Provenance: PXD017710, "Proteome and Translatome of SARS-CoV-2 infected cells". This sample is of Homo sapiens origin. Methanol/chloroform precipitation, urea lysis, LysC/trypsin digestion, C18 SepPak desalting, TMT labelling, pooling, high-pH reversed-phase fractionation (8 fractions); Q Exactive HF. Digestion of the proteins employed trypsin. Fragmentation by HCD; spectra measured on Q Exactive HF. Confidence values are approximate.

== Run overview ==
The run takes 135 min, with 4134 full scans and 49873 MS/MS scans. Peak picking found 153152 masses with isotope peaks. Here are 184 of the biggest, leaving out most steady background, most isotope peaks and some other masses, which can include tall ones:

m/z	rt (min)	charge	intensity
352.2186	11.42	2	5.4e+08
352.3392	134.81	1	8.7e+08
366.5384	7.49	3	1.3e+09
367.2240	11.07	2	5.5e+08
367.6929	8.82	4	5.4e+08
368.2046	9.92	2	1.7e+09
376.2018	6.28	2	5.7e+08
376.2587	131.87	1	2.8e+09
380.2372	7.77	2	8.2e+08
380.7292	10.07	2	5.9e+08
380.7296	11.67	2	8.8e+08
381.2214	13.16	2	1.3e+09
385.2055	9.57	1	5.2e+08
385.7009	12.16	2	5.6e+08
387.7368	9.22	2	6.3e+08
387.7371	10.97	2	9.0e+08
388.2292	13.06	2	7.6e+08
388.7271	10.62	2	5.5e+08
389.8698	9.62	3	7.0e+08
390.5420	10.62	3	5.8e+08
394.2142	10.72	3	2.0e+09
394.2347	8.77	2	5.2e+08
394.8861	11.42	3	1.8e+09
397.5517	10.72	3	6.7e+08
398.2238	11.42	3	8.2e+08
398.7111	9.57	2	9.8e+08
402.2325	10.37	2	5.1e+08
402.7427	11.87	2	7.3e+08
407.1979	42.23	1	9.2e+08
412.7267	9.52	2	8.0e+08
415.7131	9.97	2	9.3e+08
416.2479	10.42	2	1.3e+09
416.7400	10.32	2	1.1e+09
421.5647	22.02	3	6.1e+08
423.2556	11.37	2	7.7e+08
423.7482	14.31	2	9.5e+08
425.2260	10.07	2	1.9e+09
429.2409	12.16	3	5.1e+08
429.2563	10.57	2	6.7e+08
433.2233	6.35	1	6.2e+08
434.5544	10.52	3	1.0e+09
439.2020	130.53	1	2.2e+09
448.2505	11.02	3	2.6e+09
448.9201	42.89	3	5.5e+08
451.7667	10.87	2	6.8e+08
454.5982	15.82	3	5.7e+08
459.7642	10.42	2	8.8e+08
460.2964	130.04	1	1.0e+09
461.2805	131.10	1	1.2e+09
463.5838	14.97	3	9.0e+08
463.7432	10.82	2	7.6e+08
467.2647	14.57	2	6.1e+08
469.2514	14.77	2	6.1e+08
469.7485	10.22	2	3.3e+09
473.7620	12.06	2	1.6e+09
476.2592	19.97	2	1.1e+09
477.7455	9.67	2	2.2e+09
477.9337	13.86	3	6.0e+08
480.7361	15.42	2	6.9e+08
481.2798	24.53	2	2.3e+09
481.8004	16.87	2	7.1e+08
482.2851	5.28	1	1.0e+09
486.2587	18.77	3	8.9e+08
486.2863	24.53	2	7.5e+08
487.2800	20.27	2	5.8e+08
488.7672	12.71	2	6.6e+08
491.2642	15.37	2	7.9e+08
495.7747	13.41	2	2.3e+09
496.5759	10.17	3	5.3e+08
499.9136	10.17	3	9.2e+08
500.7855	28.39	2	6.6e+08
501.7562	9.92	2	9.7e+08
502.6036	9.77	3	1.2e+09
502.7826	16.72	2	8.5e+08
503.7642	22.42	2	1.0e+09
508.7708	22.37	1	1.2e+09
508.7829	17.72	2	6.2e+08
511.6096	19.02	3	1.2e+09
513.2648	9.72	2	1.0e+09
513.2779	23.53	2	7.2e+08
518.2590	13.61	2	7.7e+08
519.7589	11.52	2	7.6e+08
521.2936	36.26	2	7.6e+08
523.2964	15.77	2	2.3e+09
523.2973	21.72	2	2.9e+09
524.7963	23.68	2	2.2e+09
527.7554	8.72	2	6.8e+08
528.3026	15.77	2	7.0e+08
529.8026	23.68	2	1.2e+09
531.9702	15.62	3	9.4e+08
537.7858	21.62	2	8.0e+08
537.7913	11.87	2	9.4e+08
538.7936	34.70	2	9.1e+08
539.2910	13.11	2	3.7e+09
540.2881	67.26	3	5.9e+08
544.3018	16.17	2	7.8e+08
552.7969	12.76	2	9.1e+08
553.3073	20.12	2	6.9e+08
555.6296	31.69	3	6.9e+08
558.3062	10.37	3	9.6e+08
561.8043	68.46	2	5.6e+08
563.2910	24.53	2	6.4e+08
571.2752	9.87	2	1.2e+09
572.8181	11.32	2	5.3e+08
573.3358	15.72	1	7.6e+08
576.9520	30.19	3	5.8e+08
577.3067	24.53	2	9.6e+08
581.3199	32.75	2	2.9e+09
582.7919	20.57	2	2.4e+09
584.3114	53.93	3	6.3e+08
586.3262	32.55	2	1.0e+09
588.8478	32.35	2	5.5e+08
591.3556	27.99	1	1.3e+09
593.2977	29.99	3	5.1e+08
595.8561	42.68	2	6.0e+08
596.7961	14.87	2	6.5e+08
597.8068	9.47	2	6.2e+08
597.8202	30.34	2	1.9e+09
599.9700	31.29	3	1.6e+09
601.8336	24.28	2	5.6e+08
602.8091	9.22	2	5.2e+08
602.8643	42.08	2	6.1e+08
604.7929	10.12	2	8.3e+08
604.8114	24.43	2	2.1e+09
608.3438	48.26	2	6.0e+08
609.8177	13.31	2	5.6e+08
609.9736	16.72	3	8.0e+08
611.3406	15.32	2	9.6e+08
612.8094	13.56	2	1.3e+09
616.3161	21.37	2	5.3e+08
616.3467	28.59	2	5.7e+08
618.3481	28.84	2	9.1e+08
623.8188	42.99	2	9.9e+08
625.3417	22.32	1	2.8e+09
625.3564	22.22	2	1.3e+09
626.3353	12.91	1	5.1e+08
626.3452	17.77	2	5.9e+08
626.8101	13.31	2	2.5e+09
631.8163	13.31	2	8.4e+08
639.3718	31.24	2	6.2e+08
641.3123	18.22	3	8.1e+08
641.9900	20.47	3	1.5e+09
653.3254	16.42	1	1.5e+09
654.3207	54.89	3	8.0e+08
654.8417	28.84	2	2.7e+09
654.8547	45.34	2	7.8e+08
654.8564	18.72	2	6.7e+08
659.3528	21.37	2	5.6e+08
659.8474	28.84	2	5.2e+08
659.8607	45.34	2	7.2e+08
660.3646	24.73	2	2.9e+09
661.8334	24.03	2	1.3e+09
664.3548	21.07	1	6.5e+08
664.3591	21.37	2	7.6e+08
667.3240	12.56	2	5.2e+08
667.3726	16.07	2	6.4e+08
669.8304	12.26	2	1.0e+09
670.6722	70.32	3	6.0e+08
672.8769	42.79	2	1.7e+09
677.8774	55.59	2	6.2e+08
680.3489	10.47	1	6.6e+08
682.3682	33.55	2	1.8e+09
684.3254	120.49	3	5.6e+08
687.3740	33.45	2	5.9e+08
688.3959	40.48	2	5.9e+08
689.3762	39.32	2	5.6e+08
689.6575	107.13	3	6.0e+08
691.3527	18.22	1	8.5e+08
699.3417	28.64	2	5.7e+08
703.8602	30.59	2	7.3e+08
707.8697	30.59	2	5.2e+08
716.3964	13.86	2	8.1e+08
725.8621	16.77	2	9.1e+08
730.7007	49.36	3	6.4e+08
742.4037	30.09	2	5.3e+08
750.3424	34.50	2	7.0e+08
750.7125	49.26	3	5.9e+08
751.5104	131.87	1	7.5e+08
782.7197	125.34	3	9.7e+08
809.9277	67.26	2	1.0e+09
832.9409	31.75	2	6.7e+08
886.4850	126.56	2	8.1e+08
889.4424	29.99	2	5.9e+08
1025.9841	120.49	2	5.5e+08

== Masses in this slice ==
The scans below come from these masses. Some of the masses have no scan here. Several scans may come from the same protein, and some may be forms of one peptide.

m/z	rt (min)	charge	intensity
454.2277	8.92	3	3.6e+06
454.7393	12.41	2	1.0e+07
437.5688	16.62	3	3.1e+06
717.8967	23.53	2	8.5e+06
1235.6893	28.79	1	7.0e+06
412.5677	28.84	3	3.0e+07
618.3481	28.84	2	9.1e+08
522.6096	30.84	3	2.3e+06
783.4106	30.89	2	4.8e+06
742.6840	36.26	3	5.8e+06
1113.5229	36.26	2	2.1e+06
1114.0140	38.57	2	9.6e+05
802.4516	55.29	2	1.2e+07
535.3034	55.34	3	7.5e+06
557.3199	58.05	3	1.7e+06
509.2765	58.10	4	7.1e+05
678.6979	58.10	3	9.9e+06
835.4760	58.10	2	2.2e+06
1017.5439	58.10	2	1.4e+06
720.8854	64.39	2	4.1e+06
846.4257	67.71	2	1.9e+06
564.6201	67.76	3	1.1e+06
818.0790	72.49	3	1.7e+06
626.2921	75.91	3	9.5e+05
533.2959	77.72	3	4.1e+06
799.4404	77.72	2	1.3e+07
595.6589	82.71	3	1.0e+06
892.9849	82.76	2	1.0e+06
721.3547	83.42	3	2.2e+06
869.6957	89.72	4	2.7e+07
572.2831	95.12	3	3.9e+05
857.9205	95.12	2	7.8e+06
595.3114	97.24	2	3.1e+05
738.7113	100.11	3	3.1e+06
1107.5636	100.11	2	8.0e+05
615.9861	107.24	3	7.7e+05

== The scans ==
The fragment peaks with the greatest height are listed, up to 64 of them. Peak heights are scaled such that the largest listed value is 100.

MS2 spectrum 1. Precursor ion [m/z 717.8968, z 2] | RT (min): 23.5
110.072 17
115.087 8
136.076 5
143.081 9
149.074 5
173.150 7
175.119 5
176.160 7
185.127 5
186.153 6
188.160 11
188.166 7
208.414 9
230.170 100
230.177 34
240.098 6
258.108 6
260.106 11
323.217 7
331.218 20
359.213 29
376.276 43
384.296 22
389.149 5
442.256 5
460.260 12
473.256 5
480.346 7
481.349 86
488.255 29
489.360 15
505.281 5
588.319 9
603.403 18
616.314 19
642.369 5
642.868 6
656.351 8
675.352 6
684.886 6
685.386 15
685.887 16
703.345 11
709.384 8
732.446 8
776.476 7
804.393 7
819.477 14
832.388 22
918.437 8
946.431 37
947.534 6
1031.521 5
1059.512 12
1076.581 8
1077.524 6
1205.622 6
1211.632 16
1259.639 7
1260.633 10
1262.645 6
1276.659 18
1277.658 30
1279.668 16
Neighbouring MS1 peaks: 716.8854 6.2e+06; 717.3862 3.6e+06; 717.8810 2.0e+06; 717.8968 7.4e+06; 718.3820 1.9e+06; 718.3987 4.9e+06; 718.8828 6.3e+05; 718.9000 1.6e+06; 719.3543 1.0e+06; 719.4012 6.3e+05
Matched peaks: 376.276 [y1 +K[+229.1629]]; 489.360 [y2 +L]; 603.403 [y3 +N]; 732.446 [y4 +E]; 819.477 [y5 +S]; 947.534 [y6 +Q]; 1076.581 [y7 +E]; 359.213 [b1 +[+229.1629]-E]; 488.255 [b2 +E]; 616.314 [b3 +Q]; 703.345 [b4 +S]; 832.388 [b5 +E]; 946.431 [b6 +N]; 1059.512 [b7 +L]; 331.218 [a1]; 460.260 [a2]; 588.319 [a3]; 675.352 [a4]; 804.393 [a5]; 918.437 [a6]; 1031.521 [a7]; 709.384 [parent-NH3++]; 230.170 [cleaved tag]
Candidate sequences:
- [+229.1629]-EEQSENLK[+229.1629]: secure
From: Protein odr-4 homolog (ODR4, Q5SWX8)

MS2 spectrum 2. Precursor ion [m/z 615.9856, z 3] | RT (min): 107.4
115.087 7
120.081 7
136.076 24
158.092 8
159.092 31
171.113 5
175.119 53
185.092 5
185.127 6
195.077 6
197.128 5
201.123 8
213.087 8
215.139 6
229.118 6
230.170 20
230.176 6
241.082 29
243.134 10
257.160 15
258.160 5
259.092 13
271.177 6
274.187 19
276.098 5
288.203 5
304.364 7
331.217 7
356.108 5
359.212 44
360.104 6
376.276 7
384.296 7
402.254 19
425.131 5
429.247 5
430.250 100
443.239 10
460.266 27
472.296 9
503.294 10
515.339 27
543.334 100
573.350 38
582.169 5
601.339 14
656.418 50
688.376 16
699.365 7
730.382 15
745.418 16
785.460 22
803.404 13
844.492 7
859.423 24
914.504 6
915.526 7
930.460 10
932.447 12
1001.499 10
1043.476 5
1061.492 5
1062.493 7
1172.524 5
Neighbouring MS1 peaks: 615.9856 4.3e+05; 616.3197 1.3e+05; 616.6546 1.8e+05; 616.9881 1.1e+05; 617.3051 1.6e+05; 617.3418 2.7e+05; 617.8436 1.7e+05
Matched peaks: 175.119 [y1 +R]; 274.187 [y2 +V]; 460.266 [y3 +W]; 573.350 [y4 +L]; 688.376 [y5 +D]; 803.404 [y6 +D]; 932.447 [y7 +E]; 1061.492 [y8 +E]; 359.212 [b1 +[+229.1629]-E]; 430.250 [b2 +A]; 543.334 [b3 +I]; 656.418 [b4 +L]; 785.460 [b5 +E]; 914.504 [b6 +E]; 158.092 [y1-NH3]; 257.160 [y2-NH3]; 443.239 [y3-NH3]; 1043.476 [y8-H2O]; 1172.524 [y9-H2O]; 331.217 [a1]; 402.254 [a2]; 515.339 [a3]; 185.127 [AI internal]; 201.123 [DL-CO internal]; 215.139 [LE-CO internal]; 229.118 [DL internal]; 241.082 [EE-H2O internal]; 243.134 [LE internal]; 259.092 [EE internal]; 360.104 [EDD internal]; 159.092 [W immonium]; 230.170 [cleaved tag]
Candidate sequences:
- [+229.1629]-EAILEEEDDLWVR: secure
From: Syntaxin-binding protein 3 (STXBP3, O00186)

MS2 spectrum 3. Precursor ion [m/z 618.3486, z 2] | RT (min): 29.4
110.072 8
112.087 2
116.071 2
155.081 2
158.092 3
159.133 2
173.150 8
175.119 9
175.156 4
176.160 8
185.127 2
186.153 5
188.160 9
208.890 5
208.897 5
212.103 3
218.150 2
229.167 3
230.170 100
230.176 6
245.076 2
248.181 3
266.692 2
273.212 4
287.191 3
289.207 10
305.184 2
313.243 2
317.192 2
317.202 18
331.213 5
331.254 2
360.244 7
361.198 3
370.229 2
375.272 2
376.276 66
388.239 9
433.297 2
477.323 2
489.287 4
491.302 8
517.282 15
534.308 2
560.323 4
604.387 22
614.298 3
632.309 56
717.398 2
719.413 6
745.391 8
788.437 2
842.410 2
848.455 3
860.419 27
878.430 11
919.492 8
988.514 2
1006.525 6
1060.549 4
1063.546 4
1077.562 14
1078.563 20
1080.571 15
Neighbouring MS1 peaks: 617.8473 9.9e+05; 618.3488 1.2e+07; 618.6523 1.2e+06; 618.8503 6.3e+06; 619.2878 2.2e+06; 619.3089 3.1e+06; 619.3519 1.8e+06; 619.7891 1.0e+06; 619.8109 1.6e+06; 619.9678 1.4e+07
Matched peaks: 376.276 [y1 +K[+229.1629]]; 491.302 [y2 +D]; 604.387 [y3 +L]; 719.413 [y4 +D]; 848.455 [y5 +E]; 919.492 [y6 +A]; 317.202 [b1 +[+229.1629]-S]; 388.239 [b2 +A]; 517.282 [b3 +E]; 632.309 [b4 +D]; 745.391 [b5 +L]; 860.419 [b6 +D]; 370.229 [b2-H2O]; 614.298 [b4-H2O]; 842.410 [b6-H2O]; 289.207 [a1]; 360.244 [a2]; 489.287 [a3]; 717.398 [a5]; 245.076 [ED internal]; 230.170 [cleaved tag]
Candidate sequences:
- [+229.1629]-SAEDLDK[+229.1629]: secure
From: Glutathione S-transferase A1 (GSTA1, P08263) (or a close relative)

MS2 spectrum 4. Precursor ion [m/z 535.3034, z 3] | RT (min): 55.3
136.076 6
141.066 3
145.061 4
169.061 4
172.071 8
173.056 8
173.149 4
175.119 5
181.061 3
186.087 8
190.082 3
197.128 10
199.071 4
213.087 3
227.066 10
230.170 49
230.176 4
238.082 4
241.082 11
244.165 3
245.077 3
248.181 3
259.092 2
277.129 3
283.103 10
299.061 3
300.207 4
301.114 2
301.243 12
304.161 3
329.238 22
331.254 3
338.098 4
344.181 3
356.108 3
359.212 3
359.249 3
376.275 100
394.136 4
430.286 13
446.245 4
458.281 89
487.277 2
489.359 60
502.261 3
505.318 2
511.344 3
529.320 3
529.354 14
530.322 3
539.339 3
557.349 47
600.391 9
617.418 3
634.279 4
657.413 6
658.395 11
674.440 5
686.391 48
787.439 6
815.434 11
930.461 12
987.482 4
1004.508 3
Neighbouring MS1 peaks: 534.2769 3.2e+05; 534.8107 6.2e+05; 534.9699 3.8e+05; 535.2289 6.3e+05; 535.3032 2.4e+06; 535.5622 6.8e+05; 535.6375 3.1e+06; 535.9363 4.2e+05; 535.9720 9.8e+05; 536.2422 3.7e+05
Matched peaks: 376.275 [y1 +K[+229.1629]]; 489.359 [y2 +L]; 617.418 [y3 +Q]; 674.440 [y4 +G]; 329.238 [b1 +[+229.1629]-V]; 458.281 [b2 +E]; 557.349 [b3 +V]; 686.391 [b4 +E]; 815.434 [b5 +E]; 930.461 [b6 +D]; 987.482 [b7 +G]; 359.249 [y1-NH3]; 600.391 [y3-NH3]; 657.413 [y4-NH3]; 539.339 [b3-H2O]; 301.243 [a1]; 430.286 [a2]; 529.354 [a3]; 658.395 [a4]; 787.439 [a5]; 145.061 [DG-CO internal]; 173.056 [DG internal]; 186.087 [GQ internal]; 227.066 [ED-H2O internal]; 241.082 [EE-H2O internal]; 245.077 [ED internal]; 259.092 [EE internal]; 301.114 [DGQ internal]; 230.170 [cleaved tag]
Candidate sequences:
- [+229.1629]-VEVEEDGQLK[+229.1629]: secure
From: DnaJ homolog subfamily B member 2 (DNAJB2, P25686) (or a close relative)

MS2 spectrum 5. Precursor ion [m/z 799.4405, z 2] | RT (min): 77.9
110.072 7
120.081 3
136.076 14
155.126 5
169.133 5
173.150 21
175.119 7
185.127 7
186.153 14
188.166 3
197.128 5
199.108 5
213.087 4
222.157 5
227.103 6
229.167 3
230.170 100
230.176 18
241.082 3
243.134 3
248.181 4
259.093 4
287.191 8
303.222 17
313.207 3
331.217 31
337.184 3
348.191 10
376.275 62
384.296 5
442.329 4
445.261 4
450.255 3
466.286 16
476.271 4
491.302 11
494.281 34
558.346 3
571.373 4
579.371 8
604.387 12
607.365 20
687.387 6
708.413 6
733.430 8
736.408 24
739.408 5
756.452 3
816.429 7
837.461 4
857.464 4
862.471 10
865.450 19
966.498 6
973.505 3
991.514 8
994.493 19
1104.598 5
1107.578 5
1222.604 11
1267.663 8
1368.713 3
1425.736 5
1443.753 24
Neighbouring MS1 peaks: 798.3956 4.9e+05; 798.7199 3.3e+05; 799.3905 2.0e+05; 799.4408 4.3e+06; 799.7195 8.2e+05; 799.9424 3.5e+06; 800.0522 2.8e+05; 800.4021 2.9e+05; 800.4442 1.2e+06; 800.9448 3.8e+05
Matched peaks: 376.275 [y1 +K[+229.1629]]; 491.302 [y2 +D]; 604.387 [y3 +L]; 733.430 [y4 +E]; 862.471 [y5 +E]; 991.514 [y6 +E]; 1104.598 [y7 +L]; 1267.663 [y8 +Y]; 331.217 [b1 +[+229.1629]-T]; 494.281 [b2 +Y]; 607.365 [b3 +L]; 736.408 [b4 +E]; 865.450 [b5 +E]; 994.493 [b6 +E]; 1107.578 [b7 +L]; 1222.604 [b8 +D]; 973.505 [y6-H2O]; 476.271 [b2-H2O]; 303.222 [a1]; 466.286 [a2]; 579.371 [a3]; 708.413 [a4]; 966.498 [a6]; 241.082 [EE-H2O internal]; 243.134 [LE internal]; 259.093 [EE internal]; 136.076 [Y immonium]; 230.170 [cleaved tag]
Candidate sequences:
- [+229.1629]-TYLEEELDK[+229.1629]: secure
From: Kynureninase (KYNU, Q16719)

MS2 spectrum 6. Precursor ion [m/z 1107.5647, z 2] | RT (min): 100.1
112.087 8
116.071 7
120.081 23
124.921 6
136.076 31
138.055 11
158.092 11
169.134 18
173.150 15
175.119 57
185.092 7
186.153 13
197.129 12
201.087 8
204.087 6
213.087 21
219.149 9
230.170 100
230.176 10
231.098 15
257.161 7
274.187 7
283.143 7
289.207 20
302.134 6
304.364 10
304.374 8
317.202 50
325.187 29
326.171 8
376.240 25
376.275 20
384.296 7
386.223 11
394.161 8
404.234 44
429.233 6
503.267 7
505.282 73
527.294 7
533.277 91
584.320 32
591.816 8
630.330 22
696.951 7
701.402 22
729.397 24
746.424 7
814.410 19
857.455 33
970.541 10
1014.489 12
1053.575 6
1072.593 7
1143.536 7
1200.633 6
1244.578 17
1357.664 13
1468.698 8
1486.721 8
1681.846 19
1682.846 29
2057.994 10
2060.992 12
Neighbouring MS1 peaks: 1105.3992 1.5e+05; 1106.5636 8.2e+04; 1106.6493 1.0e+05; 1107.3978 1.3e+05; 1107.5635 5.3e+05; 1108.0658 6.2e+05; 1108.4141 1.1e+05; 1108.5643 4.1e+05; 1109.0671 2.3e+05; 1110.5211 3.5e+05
Matched peaks: 175.119 [y1 +R]; 274.187 [y2 +V]; 584.320 [y4 +YF]; 814.410 [y6 +TE]; 1014.489 [y8 +AE]; 1143.536 [y9 +E]; 1244.578 [y10 +T]; 1357.664 [y11 +L]; 1681.846 [y14 +PVQ]; 317.202 [b1 +[+229.1629]-S]; 404.234 [b2 +S]; 533.277 [b3 +E]; 630.330 [b4 +P]; 729.397 [b5 +V]; 857.455 [b6 +Q]; 970.541 [b7 +L]; 1200.633 [b9 +TE]; 158.092 [y1-NH3]; 257.161 [y2-NH3]; 1468.698 [y12-NH3]; 386.223 [b2-H2O]; 1053.575 [b8-H2O]; 289.207 [a1]; 376.240 [a2]; 505.282 [a3]; 701.402 [a5]; 169.134 [PV-CO internal]; 197.129 [PV internal]; 201.087 [EA internal]; 213.087 [TE-H2O internal]; 231.098 [TE internal]; 302.134 [TEA internal]; 325.187 [PVQ internal]; 326.171 [EPV internal]; 394.161 [TEY internal]; 112.087 [R-NH3 immonium]; 120.081 [F immonium]; 136.076 [Y immonium]; 230.170 [cleaved tag]; 1682.846 [y14 M+1]
Candidate sequences:
- [+229.1629]-SSEPVQLTEAETEYFVR: secure
From: Coatomer subunit gamma-2 (COPG2, Q9UBF2)

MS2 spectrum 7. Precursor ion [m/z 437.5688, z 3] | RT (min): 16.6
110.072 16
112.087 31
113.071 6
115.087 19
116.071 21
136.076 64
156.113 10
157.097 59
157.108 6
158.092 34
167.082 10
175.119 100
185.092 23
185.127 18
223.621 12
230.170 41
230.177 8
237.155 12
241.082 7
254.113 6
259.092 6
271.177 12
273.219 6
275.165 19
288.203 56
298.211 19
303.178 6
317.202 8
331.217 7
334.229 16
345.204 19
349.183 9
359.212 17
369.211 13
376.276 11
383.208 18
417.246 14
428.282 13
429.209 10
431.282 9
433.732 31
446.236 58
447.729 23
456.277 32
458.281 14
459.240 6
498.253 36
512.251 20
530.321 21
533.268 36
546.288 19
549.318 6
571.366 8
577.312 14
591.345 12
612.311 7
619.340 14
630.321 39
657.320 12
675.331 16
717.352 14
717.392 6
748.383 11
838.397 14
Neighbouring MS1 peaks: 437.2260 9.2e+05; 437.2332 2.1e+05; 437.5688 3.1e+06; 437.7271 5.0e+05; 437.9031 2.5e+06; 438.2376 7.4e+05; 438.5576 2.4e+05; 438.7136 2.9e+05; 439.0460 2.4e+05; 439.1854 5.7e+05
Matched peaks: 175.119 [y1 +R]; 288.203 [y2 +L]; 417.246 [y3 +E]; 546.288 [y4 +E]; 675.331 [y5 +E]; 838.397 [y6 +Y]; 317.202 [b1 +[+229.1629]-S]; 237.155 [b2++ +R]; 383.208 [b4++ +YE]; 447.729 [b5++ +E]; 512.251 [b6++ +E]; 157.108 [y1-H2O]; 158.092 [y1-NH3]; 271.177 [y2-NH3]; 657.320 [y5-H2O]; 456.277 [b2-NH3]; 619.340 [b3-NH3]; 748.383 [b4-NH3]; 112.087 [R-NH3 immonium]; 136.076 [Y immonium]; 230.170 [cleaved tag]
Candidate sequences:
- [+229.1629]-SRYEEELR: secure
From: Nuclear receptor corepressor 1 (NCOR1, O75376)

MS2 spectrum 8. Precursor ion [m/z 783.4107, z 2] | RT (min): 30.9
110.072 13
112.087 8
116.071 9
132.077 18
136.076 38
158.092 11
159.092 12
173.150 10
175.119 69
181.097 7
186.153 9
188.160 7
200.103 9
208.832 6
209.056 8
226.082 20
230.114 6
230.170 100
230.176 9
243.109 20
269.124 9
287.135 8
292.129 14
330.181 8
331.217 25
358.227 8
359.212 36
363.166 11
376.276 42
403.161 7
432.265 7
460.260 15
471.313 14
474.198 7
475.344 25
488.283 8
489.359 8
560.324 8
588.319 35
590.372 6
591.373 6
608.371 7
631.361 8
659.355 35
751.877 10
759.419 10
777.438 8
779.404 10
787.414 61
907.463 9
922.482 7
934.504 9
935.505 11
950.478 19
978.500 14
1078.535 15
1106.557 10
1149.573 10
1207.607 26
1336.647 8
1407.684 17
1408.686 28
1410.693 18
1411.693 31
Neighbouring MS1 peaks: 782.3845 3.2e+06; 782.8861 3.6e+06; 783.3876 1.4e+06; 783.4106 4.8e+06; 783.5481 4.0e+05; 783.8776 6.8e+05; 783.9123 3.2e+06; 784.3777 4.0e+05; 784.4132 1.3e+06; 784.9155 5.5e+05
Matched peaks: 175.119 [y1 +R]; 488.283 [y4 +ALE]; 779.404 [y6 +YQ]; 907.463 [y7 +Q]; 978.500 [y8 +A]; 1106.557 [y9 +Q]; 1207.607 [y10 +T]; 359.212 [b1 +[+229.1629]-E]; 460.260 [b2 +T]; 588.319 [b3 +Q]; 659.355 [b4 +A]; 787.414 [b5 +Q]; 950.478 [b6 +Y]; 1078.535 [b7 +Q]; 1149.573 [b8 +A]; 158.092 [y1-NH3]; 287.135 [y2-NH3]; 331.217 [a1]; 432.265 [a2]; 560.324 [a3]; 631.361 [a4]; 759.419 [a5]; 922.482 [a6]; 200.103 [QA internal]; 230.114 [TQ internal]; 292.129 [QY internal]; 363.166 [AQY internal]; 112.087 [R-NH3 immonium]; 136.076 [Y immonium]; 230.170 [cleaved tag]
Candidate sequences:
- [+229.1629]-ETQAQYQALER: secure
From: Neurabin-2 (PPP1R9B, Q96SB3)

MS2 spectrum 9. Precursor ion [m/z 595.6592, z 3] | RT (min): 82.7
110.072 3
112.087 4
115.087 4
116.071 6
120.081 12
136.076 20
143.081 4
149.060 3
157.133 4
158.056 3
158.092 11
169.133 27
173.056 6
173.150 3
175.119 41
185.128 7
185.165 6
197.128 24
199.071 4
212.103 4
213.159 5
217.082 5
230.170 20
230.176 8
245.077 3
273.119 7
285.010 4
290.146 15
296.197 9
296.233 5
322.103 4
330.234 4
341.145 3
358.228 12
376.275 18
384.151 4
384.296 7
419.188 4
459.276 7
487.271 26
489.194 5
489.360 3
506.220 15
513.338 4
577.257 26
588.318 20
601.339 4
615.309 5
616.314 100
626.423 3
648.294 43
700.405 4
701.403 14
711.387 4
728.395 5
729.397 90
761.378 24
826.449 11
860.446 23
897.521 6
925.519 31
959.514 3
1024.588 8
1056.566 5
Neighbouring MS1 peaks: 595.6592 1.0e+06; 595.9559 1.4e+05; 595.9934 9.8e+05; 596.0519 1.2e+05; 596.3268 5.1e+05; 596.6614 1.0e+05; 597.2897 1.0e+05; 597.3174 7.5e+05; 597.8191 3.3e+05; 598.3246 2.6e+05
Matched peaks: 175.119 [y1 +R]; 290.146 [y2 +D]; 419.188 [y3 +E]; 506.220 [y4 +S]; 577.257 [y5 +A]; 648.294 [y6 +A]; 761.378 [y7 +I]; 860.446 [y8 +V]; 959.514 [y9 +V]; 1056.566 [y10 +P]; 358.228 [b1 +[+229.1629]-Q]; 487.271 [b2 +E]; 616.314 [b3 +E]; 729.397 [b4 +I]; 826.449 [b5 +P]; 925.519 [b6 +V]; 1024.588 [b7 +V]; 158.092 [y1-NH3]; 273.119 [y2-NH3]; 489.194 [y4-NH3]; 711.387 [b4-H2O]; 330.234 [a1]; 459.276 [a2]; 588.318 [a3]; 701.403 [a4]; 897.521 [a6]; 115.087 [AA-CO internal]; 143.081 [AA internal]; 157.133 [IA-CO internal]; 169.133 [PV-CO internal]; 185.128 [IA internal]; 185.165 [VI-CO internal]; 197.128 [PV internal]; 199.071 [SE-H2O internal]; 213.159 [VI internal]; 217.082 [SE internal]; 245.077 [ED internal]; 296.197 [PVV internal]; 112.087 [R-NH3 immonium]; 230.170 [cleaved tag]
Candidate sequences:
- [+229.1629]-QEEIPVVIAASEDR: secure
From: Glycosyltransferase 8 domain-containing protein 1 (GLT8D1, Q68CQ7)

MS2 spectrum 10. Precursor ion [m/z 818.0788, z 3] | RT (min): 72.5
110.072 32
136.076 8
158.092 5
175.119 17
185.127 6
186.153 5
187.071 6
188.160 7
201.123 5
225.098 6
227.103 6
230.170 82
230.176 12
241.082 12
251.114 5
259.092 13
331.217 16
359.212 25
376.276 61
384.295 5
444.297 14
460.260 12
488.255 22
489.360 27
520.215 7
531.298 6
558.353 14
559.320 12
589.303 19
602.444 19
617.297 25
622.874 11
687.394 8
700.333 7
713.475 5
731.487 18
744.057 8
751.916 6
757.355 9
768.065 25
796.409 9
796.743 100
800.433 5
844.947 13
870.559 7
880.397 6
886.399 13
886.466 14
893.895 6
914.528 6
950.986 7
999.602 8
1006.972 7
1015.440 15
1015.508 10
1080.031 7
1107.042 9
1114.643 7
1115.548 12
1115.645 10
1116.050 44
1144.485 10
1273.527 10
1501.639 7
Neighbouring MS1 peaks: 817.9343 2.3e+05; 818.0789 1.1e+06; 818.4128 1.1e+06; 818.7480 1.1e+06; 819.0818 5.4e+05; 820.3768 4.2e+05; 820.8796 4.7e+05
Matched peaks: 376.276 [y1 +K[+229.1629]]; 489.360 [y2 +I]; 602.444 [y3 +I]; 731.487 [y4 +E]; 444.297 [y5++ +R]; 558.353 [y7++ +VE]; 622.874 [y8++ +E]; 687.394 [y9++ +E]; 751.916 [y10++ +E]; 844.947 [y12++ +GE]; 359.212 [b1 +[+229.1629]-E]; 488.255 [b2 +E]; 617.297 [b3 +E]; 713.475 [y4-H2O]; 870.559 [y5-NH3]; 999.602 [y6-NH3]; 700.333 [b4-CH4SO]; 757.355 [b5-CH4SO]; 886.399 [b6-CH4SO]; 1015.440 [b7-CH4SO]; 1144.485 [b8-CH4SO]; 1273.527 [b9-CH4SO]; 1501.639 [b11-CH4SO]; 331.217 [a1]; 460.260 [a2]; 589.303 [a3]; 796.743 [parent-CH4SO+++]; 230.170 [cleaved tag]
Candidate sequences:
- [+229.1629]-EEEM[+15.9949]GEEEEVEREIIK[+229.1629]: secure
From: Chromodomain-helicase-DNA-binding protein 4 (CHD4, Q14839)

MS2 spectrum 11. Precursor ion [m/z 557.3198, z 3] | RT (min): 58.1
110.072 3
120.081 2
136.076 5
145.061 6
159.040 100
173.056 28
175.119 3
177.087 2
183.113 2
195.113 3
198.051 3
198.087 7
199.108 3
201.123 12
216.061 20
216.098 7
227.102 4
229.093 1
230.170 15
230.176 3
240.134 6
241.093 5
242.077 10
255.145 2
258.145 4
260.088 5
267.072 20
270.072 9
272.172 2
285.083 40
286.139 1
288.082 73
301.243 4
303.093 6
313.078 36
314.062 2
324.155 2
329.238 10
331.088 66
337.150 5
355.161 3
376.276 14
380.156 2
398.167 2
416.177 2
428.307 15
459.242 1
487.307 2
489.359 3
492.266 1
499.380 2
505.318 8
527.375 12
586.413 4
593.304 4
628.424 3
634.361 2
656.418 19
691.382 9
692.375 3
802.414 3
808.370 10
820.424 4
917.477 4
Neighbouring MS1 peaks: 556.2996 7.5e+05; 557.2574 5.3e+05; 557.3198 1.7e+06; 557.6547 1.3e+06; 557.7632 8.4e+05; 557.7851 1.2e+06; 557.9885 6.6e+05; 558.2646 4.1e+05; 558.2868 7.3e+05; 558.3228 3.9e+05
Matched peaks: 376.276 [y1 +K[+229.1629]]; 505.318 [y2 +E]; 634.361 [y3 +E]; 691.382 [y4 +G]; 820.424 [y5 +E]; 917.477 [y6 +P]; 459.242 [y6++]; 329.238 [b1 +[+229.1629]-V]; 428.307 [b2 +V]; 527.375 [b3 +V]; 656.418 [b4 +E]; 487.307 [y2-H2O]; 802.414 [y5-H2O]; 301.243 [a1]; 499.380 [a3]; 628.424 [a4]; 230.170 [cleaved tag]
Candidate sequences:
- [+229.1629]-VVVEPPEGEEK[+229.1629]: secure
From: Chromodomain-helicase-DNA-binding protein 4 (CHD4, Q14839)

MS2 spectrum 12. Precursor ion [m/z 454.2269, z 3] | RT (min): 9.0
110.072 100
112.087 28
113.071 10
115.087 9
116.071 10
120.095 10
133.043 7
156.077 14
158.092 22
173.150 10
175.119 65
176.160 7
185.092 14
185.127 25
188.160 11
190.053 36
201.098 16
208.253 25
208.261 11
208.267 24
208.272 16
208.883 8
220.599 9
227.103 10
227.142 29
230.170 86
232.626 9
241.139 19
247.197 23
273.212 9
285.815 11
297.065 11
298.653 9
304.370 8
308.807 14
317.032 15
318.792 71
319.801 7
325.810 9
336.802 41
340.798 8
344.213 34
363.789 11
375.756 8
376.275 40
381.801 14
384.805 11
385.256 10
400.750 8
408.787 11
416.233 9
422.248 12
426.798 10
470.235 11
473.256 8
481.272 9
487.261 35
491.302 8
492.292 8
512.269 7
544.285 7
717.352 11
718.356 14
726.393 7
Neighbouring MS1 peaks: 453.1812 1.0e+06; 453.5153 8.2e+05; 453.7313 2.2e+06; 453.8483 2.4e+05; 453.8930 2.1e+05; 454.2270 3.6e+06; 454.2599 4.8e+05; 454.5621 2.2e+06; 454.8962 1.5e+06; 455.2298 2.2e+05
Matched peaks: 376.275 [y1 +K[+229.1629]]; 491.302 [y2 +D]; 344.213 [b1 +[+229.1629]-N]; 481.272 [b2 +H]; 241.139 [b2++]; 298.653 [b3++ +D]; 232.626 [b2-NH3++]; 110.072 [H immonium]; 133.043 [C(cam) immonium]; 230.170 [cleaved tag]
Candidate sequences:
- [+229.1629]-NHDNC[+57.0215]DK[+229.1629]: probable
From: Syntaxin-binding protein 3 (STXBP3, O00186)

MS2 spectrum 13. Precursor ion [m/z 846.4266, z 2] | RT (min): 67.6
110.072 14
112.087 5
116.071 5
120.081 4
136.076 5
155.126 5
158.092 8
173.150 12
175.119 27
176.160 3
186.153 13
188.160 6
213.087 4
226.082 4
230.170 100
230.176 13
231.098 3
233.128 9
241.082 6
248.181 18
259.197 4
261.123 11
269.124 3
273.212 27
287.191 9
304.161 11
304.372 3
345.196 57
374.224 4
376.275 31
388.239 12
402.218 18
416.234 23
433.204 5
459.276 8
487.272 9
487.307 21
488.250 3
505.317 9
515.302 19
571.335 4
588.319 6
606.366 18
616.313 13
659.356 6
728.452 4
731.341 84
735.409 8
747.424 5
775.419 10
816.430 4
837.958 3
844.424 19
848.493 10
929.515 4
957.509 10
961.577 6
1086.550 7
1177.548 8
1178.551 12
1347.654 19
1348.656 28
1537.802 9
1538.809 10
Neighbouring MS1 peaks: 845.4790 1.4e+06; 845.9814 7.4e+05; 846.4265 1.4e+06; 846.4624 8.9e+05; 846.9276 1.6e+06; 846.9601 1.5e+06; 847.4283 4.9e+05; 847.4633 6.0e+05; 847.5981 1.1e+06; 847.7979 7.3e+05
Matched peaks: 175.119 [y1 +R]; 304.161 [y2 +E]; 433.204 [y3 +E]; 1177.548 [y9]; 1347.654 [y11 +GI]; 345.196 [b1 +[+229.1629]-N[+0.9840]]; 402.218 [b2 +G]; 515.302 [b3 +I]; 775.419 [b5 +PY]; 158.092 [y1-NH3]; 374.224 [a2]; 487.307 [a3]; 747.424 [a5]; 488.250 [PYLN internal]; 616.313 [PYLNQ internal]; 112.087 [R-NH3 immonium]; 136.076 [Y immonium]; 230.170 [cleaved tag]; 1348.656 [y11 M+1]
Candidate sequences:
- [+229.1629]-N[+0.9840]GIPYLNQEEER: secure
From: Poly(A)-specific ribonuclease PARN (PARN, O95453)

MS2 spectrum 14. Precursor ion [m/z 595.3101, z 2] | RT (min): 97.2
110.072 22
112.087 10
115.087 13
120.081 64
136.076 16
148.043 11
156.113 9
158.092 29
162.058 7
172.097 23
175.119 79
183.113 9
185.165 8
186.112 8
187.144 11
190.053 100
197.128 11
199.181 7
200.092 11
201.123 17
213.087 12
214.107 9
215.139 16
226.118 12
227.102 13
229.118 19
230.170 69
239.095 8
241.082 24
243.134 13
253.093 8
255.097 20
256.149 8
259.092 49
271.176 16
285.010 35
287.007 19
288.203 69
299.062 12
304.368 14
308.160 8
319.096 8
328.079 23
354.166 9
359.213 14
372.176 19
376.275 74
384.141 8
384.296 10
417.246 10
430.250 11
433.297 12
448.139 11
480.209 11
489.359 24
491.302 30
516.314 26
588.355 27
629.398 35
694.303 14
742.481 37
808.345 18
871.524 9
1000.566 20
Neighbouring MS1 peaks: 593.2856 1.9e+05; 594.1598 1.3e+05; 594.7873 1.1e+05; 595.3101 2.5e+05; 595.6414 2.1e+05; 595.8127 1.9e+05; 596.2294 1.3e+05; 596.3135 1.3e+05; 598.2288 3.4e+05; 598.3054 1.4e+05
Matched peaks: 175.119 [y1 +R]; 288.203 [y2 +L]; 417.246 [y3 +E]; 516.314 [y4 +V]; 629.398 [y5 +I]; 742.481 [y6 +L]; 871.524 [y7 +E]; 1000.566 [y8 +E]; 190.053 [b1 +[+42.0106]-M[+15.9949]]; 319.096 [b2 +E]; 448.139 [b3 +E]; 158.092 [y1-NH3]; 271.176 [y2-NH3]; 255.097 [b2-CH4SO]; 384.141 [b3-CH4SO]; 162.058 [a1]; 354.166 [EEL-H2O internal]; 372.176 [EEL internal]; 112.087 [R-NH3 immonium]
Candidate sequences:
- [+42.0106]-M[+15.9949]EELIVELR: secure
From: Actin filament-associated protein 1 (AFAP1, Q8N556)

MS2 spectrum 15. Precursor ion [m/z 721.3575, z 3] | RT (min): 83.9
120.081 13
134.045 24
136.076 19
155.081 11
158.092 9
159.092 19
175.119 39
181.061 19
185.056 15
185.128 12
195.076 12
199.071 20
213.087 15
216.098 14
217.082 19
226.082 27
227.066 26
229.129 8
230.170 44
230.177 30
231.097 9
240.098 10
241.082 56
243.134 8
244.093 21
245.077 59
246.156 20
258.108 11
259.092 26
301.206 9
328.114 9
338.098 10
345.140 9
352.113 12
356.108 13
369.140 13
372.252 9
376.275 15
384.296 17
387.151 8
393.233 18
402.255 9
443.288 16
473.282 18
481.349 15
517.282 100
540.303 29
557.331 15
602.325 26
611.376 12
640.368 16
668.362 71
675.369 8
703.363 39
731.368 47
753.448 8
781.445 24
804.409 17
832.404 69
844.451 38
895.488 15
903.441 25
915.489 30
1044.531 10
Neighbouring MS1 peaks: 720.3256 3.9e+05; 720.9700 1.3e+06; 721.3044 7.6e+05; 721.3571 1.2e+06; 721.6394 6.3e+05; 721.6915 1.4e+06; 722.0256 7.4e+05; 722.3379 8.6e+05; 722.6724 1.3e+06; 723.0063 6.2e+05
Matched peaks: 175.119 [y1 +R]; 246.156 [y2 +A]; 473.282 [y4 +QV]; 602.325 [y5 +E]; 731.368 [y6 +E]; 844.451 [y7 +I]; 915.489 [y8 +A]; 1044.531 [y9 +E]; 301.206 [b1 +[+229.1629]-A]; 402.255 [b2 +T]; 517.282 [b3 +D]; 703.363 [b4 +W]; 832.404 [b5 +E]; 903.441 [b6 +A]; 158.092 [y1-NH3]; 229.129 [y2-NH3]; 675.369 [a4]; 804.409 [a5]; 345.140 [TNE internal]; 369.140 [EEQ-H2O internal]; 387.151 [EEQ internal]; 159.092 [W immonium]; 230.170 [cleaved tag]
Candidate sequences:
- [+229.1629]-ATDWEATNEAIEEQVAR: secure
From: OTU domain-containing protein 5 (OTUD5, Q96G74)

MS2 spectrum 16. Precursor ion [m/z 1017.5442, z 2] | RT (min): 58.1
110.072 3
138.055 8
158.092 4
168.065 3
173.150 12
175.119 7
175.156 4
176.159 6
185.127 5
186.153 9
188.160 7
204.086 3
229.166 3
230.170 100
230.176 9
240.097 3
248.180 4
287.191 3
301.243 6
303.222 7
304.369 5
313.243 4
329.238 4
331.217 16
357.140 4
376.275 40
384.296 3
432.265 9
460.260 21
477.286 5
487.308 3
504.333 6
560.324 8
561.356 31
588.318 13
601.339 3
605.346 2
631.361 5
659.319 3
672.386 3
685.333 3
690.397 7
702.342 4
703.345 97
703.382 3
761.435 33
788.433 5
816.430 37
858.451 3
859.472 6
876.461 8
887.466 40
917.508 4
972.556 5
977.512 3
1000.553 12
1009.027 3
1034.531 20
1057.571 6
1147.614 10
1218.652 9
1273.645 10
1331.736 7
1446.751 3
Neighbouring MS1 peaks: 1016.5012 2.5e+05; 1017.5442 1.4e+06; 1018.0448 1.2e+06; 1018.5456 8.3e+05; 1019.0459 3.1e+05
Matched peaks: 376.275 [y1 +K[+229.1629]]; 504.333 [y2 +Q]; 561.356 [y3 +G]; 690.397 [y4 +E]; 761.435 [y5 +A]; 876.461 [y6 +D]; 977.512 [y7 +T]; 1034.531 [y8 +G]; 1147.614 [y9 +L]; 1218.652 [y10 +A]; 1331.736 [y11 +L]; 1446.751 [y12 +D]; 331.217 [b1 +[+229.1629]-T]; 460.260 [b2 +E]; 588.318 [b3 +Q]; 703.345 [b4 +D]; 816.430 [b5 +L]; 887.466 [b6 +A]; 1000.553 [b7 +L]; 1057.571 [b8 +G]; 1273.645 [b10 +TD]; 487.308 [y2-NH3]; 672.386 [y4-H2O]; 858.451 [y6-H2O]; 685.333 [b4-H2O]; 303.222 [a1]; 432.265 [a2]; 560.324 [a3]; 788.433 [a5]; 859.472 [a6]; 972.556 [a7]; 1009.027 [parent-NH3++]; 185.127 [LA internal]; 230.170 [cleaved tag]
Candidate sequences:
- [+229.1629]-TEQDLALGTDAEGQK[+229.1629]: secure
From: Syntaxin-binding protein 3 (STXBP3, O00186)

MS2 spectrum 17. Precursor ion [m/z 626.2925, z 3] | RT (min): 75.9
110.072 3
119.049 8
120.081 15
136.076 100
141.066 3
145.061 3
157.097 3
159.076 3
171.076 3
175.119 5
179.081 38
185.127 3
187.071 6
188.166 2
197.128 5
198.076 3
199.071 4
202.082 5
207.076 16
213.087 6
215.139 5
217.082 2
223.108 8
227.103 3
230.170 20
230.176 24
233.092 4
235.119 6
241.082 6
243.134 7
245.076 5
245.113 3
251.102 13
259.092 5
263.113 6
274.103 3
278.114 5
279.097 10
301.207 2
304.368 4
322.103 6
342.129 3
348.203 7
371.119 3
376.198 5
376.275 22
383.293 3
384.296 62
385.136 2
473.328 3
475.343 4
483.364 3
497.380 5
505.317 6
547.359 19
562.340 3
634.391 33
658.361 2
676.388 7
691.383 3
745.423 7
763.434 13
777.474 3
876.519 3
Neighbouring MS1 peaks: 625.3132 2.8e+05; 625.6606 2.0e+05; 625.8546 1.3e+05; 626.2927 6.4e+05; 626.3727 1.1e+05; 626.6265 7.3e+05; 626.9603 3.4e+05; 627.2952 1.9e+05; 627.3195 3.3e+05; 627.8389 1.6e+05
Matched peaks: nothing assigned
Candidate sequences: unknown

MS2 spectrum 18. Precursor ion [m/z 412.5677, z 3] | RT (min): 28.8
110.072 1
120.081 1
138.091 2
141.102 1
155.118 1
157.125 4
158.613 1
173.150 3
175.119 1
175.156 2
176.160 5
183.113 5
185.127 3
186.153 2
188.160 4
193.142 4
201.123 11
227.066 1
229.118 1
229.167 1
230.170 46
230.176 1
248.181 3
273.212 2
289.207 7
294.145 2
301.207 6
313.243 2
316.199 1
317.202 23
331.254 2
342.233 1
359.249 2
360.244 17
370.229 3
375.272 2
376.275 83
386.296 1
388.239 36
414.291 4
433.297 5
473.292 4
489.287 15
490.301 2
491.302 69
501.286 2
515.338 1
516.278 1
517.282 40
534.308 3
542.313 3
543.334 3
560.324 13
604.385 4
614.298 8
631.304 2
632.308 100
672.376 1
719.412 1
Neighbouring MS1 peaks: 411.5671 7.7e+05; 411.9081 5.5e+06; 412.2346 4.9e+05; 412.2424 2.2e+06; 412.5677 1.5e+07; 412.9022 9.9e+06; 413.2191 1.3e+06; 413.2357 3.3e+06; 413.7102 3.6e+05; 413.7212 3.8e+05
Same neutral mass as scan 3, at another charge. Recurring here: scan 3's b1, b2, b3, b4, y1, y2, y3 and y4.
Matched peaks: 376.275 [y1 +K[+229.1629]]; 491.302 [y2 +D]; 604.385 [y3 +L]; 719.412 [y4 +D]; 317.202 [b1 +[+229.1629]-S]; 388.239 [b2 +A]; 517.282 [b3 +E]; 632.308 [b4 +D]; 359.249 [y1-NH3]; 473.292 [y2-H2O]; 370.229 [b2-H2O]; 614.298 [b4-H2O]; 289.207 [a1]; 360.244 [a2]; 489.287 [a3]; 201.123 [DL-CO internal]; 229.118 [DL internal]; 230.170 [cleaved tag]
Candidate sequences:
- [+229.1629]-SAEDLDK[+229.1629]: secure
From: Glutathione S-transferase A1 (GSTA1, P08263) (or a close relative)

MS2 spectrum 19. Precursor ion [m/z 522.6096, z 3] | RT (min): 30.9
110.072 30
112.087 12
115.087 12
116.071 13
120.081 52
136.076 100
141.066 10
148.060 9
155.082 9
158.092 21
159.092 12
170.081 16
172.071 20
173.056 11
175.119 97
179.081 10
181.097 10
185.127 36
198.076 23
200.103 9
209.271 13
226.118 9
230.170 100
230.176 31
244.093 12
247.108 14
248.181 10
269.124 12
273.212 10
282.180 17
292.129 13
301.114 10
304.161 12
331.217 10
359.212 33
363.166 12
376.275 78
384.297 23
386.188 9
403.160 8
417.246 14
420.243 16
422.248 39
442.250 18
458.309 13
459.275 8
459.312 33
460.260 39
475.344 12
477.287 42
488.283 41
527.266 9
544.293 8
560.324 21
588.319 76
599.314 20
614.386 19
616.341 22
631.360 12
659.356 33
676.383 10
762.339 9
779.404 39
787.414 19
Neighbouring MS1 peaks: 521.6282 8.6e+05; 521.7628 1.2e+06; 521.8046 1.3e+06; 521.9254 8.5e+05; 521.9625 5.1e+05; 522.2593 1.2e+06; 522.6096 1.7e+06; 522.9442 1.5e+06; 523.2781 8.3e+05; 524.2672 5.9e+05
The same neutral mass as scan 8, in a different charge state and at about the same time. Shared peaks include scan 8's b1, b2, b3, b4, b5, y1, y4 and y6.
Matched peaks: 175.119 [y1 +R]; 304.161 [y2 +E]; 417.246 [y3 +L]; 488.283 [y4 +A]; 616.341 [y5 +Q]; 779.404 [y6 +Y]; 359.212 [b1 +[+229.1629]-E]; 460.260 [b2 +T]; 588.319 [b3 +Q]; 659.356 [b4 +A]; 787.414 [b5 +Q]; 158.092 [y1-NH3]; 599.314 [y5-NH3]; 442.250 [b2-H2O]; 331.217 [a1]; 560.324 [a3]; 631.360 [a4]; 185.127 [AL internal]; 200.103 [QA internal]; 292.129 [QY internal]; 363.166 [AQY internal]; 112.087 [R-NH3 immonium]; 136.076 [Y immonium]; 230.170 [cleaved tag]
Candidate sequences:
- [+229.1629]-ETQAQYQALER: secure
From: Neurabin-2 (PPP1R9B, Q96SB3)

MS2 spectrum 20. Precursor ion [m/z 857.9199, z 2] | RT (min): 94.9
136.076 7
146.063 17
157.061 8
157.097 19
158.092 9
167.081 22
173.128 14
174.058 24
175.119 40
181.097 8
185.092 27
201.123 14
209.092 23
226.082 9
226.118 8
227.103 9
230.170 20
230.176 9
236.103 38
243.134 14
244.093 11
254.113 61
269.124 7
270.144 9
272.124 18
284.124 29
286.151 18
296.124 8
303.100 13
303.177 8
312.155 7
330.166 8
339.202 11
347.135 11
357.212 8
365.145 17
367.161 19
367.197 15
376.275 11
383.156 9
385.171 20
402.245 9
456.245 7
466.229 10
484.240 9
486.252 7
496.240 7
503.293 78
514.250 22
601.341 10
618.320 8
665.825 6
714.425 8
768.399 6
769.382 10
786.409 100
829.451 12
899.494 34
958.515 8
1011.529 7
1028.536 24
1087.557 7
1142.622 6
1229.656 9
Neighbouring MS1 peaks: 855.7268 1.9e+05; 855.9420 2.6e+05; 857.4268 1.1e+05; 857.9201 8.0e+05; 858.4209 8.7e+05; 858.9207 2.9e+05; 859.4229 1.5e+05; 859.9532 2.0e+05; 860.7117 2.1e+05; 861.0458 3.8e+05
Matched peaks: 175.119 [y1 +R]; 303.177 [y2 +Q]; 402.245 [y3 +V]; 503.293 [y4 +T]; 618.320 [y5 +D]; 786.409 [y7 +PA]; 899.494 [y8 +L]; 1028.536 [y9 +E]; 174.058 [b1 +[+42.0106]-M]; 303.100 [b2 +E]; 158.092 [y1-NH3]; 286.151 [y2-NH3]; 768.399 [y7-H2O]; 769.382 [y7-NH3]; 146.063 [a1]; 254.113 [PSS-H2O internal]; 272.124 [PSS internal]; 284.124 [PAD internal]; 312.155 [SLE-H2O internal]; 330.166 [SLE internal]; 385.171 [PADT internal]; 484.240 [PADTV internal]; 514.250 [PSSLE internal]
Candidate sequences:
- [+42.0106]-MEPSSLELPADTVQR: secure
From: Kynureninase (KYNU, Q16719)

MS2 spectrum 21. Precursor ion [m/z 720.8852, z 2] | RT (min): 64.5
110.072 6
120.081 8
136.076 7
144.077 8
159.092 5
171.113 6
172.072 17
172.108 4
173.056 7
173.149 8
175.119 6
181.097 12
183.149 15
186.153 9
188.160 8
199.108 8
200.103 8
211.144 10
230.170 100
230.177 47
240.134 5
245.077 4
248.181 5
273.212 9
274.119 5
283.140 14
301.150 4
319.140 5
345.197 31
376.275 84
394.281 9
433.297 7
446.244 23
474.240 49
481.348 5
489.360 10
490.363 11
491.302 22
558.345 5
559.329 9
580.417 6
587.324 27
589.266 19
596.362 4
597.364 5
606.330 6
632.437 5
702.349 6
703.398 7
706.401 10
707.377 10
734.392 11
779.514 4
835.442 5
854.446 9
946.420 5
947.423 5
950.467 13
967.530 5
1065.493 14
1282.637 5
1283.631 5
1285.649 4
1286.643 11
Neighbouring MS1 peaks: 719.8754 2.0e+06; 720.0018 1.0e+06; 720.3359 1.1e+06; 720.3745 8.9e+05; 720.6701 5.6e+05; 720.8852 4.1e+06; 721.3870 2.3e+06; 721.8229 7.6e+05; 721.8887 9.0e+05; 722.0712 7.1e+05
Matched peaks: 376.275 [y1 +K[+229.1629]]; 491.302 [y2 +D]; 606.330 [y3 +D]; 707.377 [y4 +T]; 854.446 [y5 +F]; 967.530 [y6 +L]; 345.197 [b1 +[+229.1629]-D]; 474.240 [b2 +E]; 587.324 [b3 +L]; 734.392 [b4 +F]; 835.442 [b5 +T]; 950.467 [b6 +D]; 1065.493 [b7 +D]; 446.244 [a2]; 559.329 [a3]; 706.401 [a4]; 120.081 [F immonium]; 230.170 [cleaved tag]
Candidate sequences:
- [+229.1629]-DELFTDDK[+229.1629]: secure
From: Carnitine O-palmitoyltransferase 2, mitochondrial (CPT2, P23786)

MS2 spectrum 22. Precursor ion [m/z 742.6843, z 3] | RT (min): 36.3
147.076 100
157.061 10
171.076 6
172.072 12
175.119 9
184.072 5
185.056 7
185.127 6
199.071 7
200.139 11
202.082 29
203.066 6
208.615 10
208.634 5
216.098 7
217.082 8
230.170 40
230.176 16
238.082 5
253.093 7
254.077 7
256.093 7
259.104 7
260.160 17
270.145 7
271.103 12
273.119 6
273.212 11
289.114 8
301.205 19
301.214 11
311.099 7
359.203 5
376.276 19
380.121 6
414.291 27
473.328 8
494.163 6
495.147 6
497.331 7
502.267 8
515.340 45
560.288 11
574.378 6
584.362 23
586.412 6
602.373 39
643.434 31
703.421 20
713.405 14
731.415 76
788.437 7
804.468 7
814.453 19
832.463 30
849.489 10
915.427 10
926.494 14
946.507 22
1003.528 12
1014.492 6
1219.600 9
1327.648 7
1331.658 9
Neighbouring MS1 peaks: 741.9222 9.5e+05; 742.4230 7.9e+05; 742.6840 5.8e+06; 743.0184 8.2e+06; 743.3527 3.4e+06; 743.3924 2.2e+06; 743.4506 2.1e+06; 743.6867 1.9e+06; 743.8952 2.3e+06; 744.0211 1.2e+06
Matched peaks: 147.076 [y1 +Q]; 260.160 [y2 +I]; 301.205 [b1 +[+229.1629]-A]; 414.291 [b2 +L]; 515.340 [b3 +T]; 602.373 [b4 +S]; 731.415 [b5 +E]; 832.463 [b6 +T]; 946.507 [b7 +N]; 1003.528 [b8 +G]; 1219.600 [b10 +TD]; 497.331 [b3-H2O]; 584.362 [b4-H2O]; 713.405 [b5-H2O]; 814.453 [b6-H2O]; 273.212 [a1]; 574.378 [a4]; 703.421 [a5]; 804.468 [a6]; 172.072 [NG internal]; 184.072 [SN-H2O internal]; 185.056 [DS-H2O internal]; 199.071 [SE-H2O internal]; 202.082 [SN internal]; 203.066 [DS internal]; 216.098 [TN internal]; 217.082 [SE internal]; 259.104 [SNG internal]; 271.103 [SNS-H2O internal]; 273.119 [TNG internal]; 289.114 [SNS internal]; 230.170 [cleaved tag]
Candidate sequences:
- [+229.1629]-ALTSETNGTDSNGSNSSNIQ: secure
From: Protein phosphatase 3 catalytic subunit alpha (PPP3CA, Q08209)

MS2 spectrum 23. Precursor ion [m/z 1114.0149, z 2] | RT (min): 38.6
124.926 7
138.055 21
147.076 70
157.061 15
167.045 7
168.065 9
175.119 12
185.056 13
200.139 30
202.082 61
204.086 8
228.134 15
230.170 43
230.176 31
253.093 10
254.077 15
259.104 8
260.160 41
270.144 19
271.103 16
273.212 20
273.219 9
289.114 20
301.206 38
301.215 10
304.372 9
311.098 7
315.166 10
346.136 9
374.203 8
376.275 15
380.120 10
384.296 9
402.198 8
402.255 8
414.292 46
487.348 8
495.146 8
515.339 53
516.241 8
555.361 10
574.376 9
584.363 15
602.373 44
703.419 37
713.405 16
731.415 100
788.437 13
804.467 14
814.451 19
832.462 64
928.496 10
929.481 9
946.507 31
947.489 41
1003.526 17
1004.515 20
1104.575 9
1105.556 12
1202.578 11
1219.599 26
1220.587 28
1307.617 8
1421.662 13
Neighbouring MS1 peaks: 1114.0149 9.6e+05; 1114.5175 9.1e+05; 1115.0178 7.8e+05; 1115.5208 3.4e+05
Compared with scan 22, the neutral mass is about 0.98 Da heavier. Recurring here: that scan's b1, b2, b3, b4, b5, b6, y1 and y2. Shifted by that mass: scan 22's b7 to 947.489, b8 to 1004.515, b10 to 1220.587.
Matched peaks: 147.076 [y1 +Q]; 260.160 [y2 +I]; 374.203 [y3 +N]; 301.206 [b1 +[+229.1629]-A]; 414.292 [b2 +L]; 515.339 [b3 +T]; 602.373 [b4 +S]; 731.415 [b5 +E]; 832.462 [b6 +T]; 947.489 [b7 +N[+0.9840]]; 1004.515 [b8 +G]; 1105.556 [b9 +T]; 1220.587 [b10 +D]; 1307.617 [b11 +S]; 1421.662 [b12 +N]; 584.363 [b4-H2O]; 713.405 [b5-H2O]; 814.451 [b6-H2O]; 929.481 [b7-H2O]; 1202.578 [b10-H2O]; 273.212 [a1]; 487.348 [a3]; 574.376 [a4]; 703.419 [a5]; 804.467 [a6]; 200.139 [NI-CO internal]; 202.082 [SN internal]; 228.134 [NI internal]; 259.104 [SNG internal]; 271.103 [SNS-H2O internal]; 289.114 [SNS internal]; 315.166 [SNI internal]; 346.136 [SNGS internal]; 402.198 [SSNI internal]; 230.170 [cleaved tag]
Candidate sequences:
- [+229.1629]-ALTSETN[+0.9840]GTDSNGSNSSNIQ: uncertain
- [+229.1629]-ALTSETNGTDSN[+0.9840]GSNSSNIQ: outside chance
Positional isomers that this scan does not fully resolve.
From: Protein phosphatase 3 catalytic subunit alpha (PPP3CA, Q08209), if the peptide is right

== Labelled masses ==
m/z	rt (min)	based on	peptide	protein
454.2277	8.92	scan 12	[+229.1629]-NHDNC[+57.0215]DK[+229.1629]	STXBP3
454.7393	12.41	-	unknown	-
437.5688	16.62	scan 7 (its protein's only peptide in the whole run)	[+229.1629]-SRYEEELR	NCOR1 (rests on one peptide)
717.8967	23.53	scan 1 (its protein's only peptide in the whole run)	[+229.1629]-EEQSENLK[+229.1629]	ODR4 (rests on one peptide)
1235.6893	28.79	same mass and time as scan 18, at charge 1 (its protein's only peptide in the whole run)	[+229.1629]-SAEDLDK[+229.1629]	GSTA1 (or a close relative) (rests on one peptide)
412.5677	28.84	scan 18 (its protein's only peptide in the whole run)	[+229.1629]-SAEDLDK[+229.1629]	GSTA1 (or a close relative) (rests on one peptide)
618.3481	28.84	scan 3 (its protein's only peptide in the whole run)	[+229.1629]-SAEDLDK[+229.1629]	GSTA1 (or a close relative) (rests on one peptide)
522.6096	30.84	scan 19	[+229.1629]-ETQAQYQALER	PPP1R9B
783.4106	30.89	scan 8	[+229.1629]-ETQAQYQALER	PPP1R9B
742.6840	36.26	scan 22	[+229.1629]-ALTSETNGTDSNGSNSSNIQ	PPP3CA
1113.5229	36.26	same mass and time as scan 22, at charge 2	[+229.1629]-ALTSETNGTDSNGSNSSNIQ	PPP3CA
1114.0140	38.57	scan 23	[+229.1629]-ALTSETN[+0.9840]GTDSNGSNSSNIQ (uncertain)	PPP3CA, if the peptide is right
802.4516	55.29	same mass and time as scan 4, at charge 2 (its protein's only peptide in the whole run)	[+229.1629]-VEVEEDGQLK[+229.1629]	DNAJB2 (or a close relative) (rests on one peptide)
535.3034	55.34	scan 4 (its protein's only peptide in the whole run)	[+229.1629]-VEVEEDGQLK[+229.1629]	DNAJB2 (or a close relative) (rests on one peptide)
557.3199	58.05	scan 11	[+229.1629]-VVVEPPEGEEK[+229.1629]	CHD4
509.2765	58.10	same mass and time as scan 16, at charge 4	[+229.1629]-TEQDLALGTDAEGQK[+229.1629]	STXBP3
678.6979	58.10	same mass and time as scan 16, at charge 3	[+229.1629]-TEQDLALGTDAEGQK[+229.1629]	STXBP3
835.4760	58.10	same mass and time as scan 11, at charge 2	[+229.1629]-VVVEPPEGEEK[+229.1629]	CHD4
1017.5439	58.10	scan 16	[+229.1629]-TEQDLALGTDAEGQK[+229.1629]	STXBP3
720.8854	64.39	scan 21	[+229.1629]-DELFTDDK[+229.1629]	CPT2
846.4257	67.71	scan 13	[+229.1629]-N[+0.9840]GIPYLNQEEER	PARN
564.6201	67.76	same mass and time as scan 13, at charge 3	[+229.1629]-N[+0.9840]GIPYLNQEEER	PARN
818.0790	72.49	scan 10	[+229.1629]-EEEM[+15.9949]GEEEEVEREIIK[+229.1629]	CHD4
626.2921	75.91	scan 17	unknown	-
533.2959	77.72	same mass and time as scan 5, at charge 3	[+229.1629]-TYLEEELDK[+229.1629]	KYNU
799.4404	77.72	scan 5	[+229.1629]-TYLEEELDK[+229.1629]	KYNU
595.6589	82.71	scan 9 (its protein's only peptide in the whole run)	[+229.1629]-QEEIPVVIAASEDR	GLT8D1 (rests on one peptide)
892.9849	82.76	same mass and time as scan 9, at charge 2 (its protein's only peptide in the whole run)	[+229.1629]-QEEIPVVIAASEDR	GLT8D1 (rests on one peptide)
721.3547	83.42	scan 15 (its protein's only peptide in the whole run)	[+229.1629]-ATDWEATNEAIEEQVAR	OTUD5 (rests on one peptide)
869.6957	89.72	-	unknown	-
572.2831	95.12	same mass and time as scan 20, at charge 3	[+42.0106]-MEPSSLELPADTVQR	KYNU
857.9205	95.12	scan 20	[+42.0106]-MEPSSLELPADTVQR	KYNU
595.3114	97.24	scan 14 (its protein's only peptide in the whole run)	[+42.0106]-M[+15.9949]EELIVELR	AFAP1 (rests on one peptide)
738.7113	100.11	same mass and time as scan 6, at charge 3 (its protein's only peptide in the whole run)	[+229.1629]-SSEPVQLTEAETEYFVR	COPG2 (rests on one peptide)
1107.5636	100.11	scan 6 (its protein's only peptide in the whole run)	[+229.1629]-SSEPVQLTEAETEYFVR	COPG2 (rests on one peptide)
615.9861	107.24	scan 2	[+229.1629]-EAILEEEDDLWVR	STXBP3

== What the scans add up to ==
- Scans 2, 12 and 16: 3 peptides of Syntaxin-binding protein 3 (STXBP3, O00186). These scans cover residues 279-291, 368-382 and 398-404 of its 592 residues.
- Scans 5 and 20: 2 peptides of Kynureninase (KYNU, Q16719). These scans cover residues 1-15 and 85-93 of its 465 residues.
- Scans 10 and 11: 2 peptides of Chromodomain-helicase-DNA-binding protein 4 (CHD4, Q14839). These scans cover residues 1289-1304 and 1607-1617 of its 1912 residues.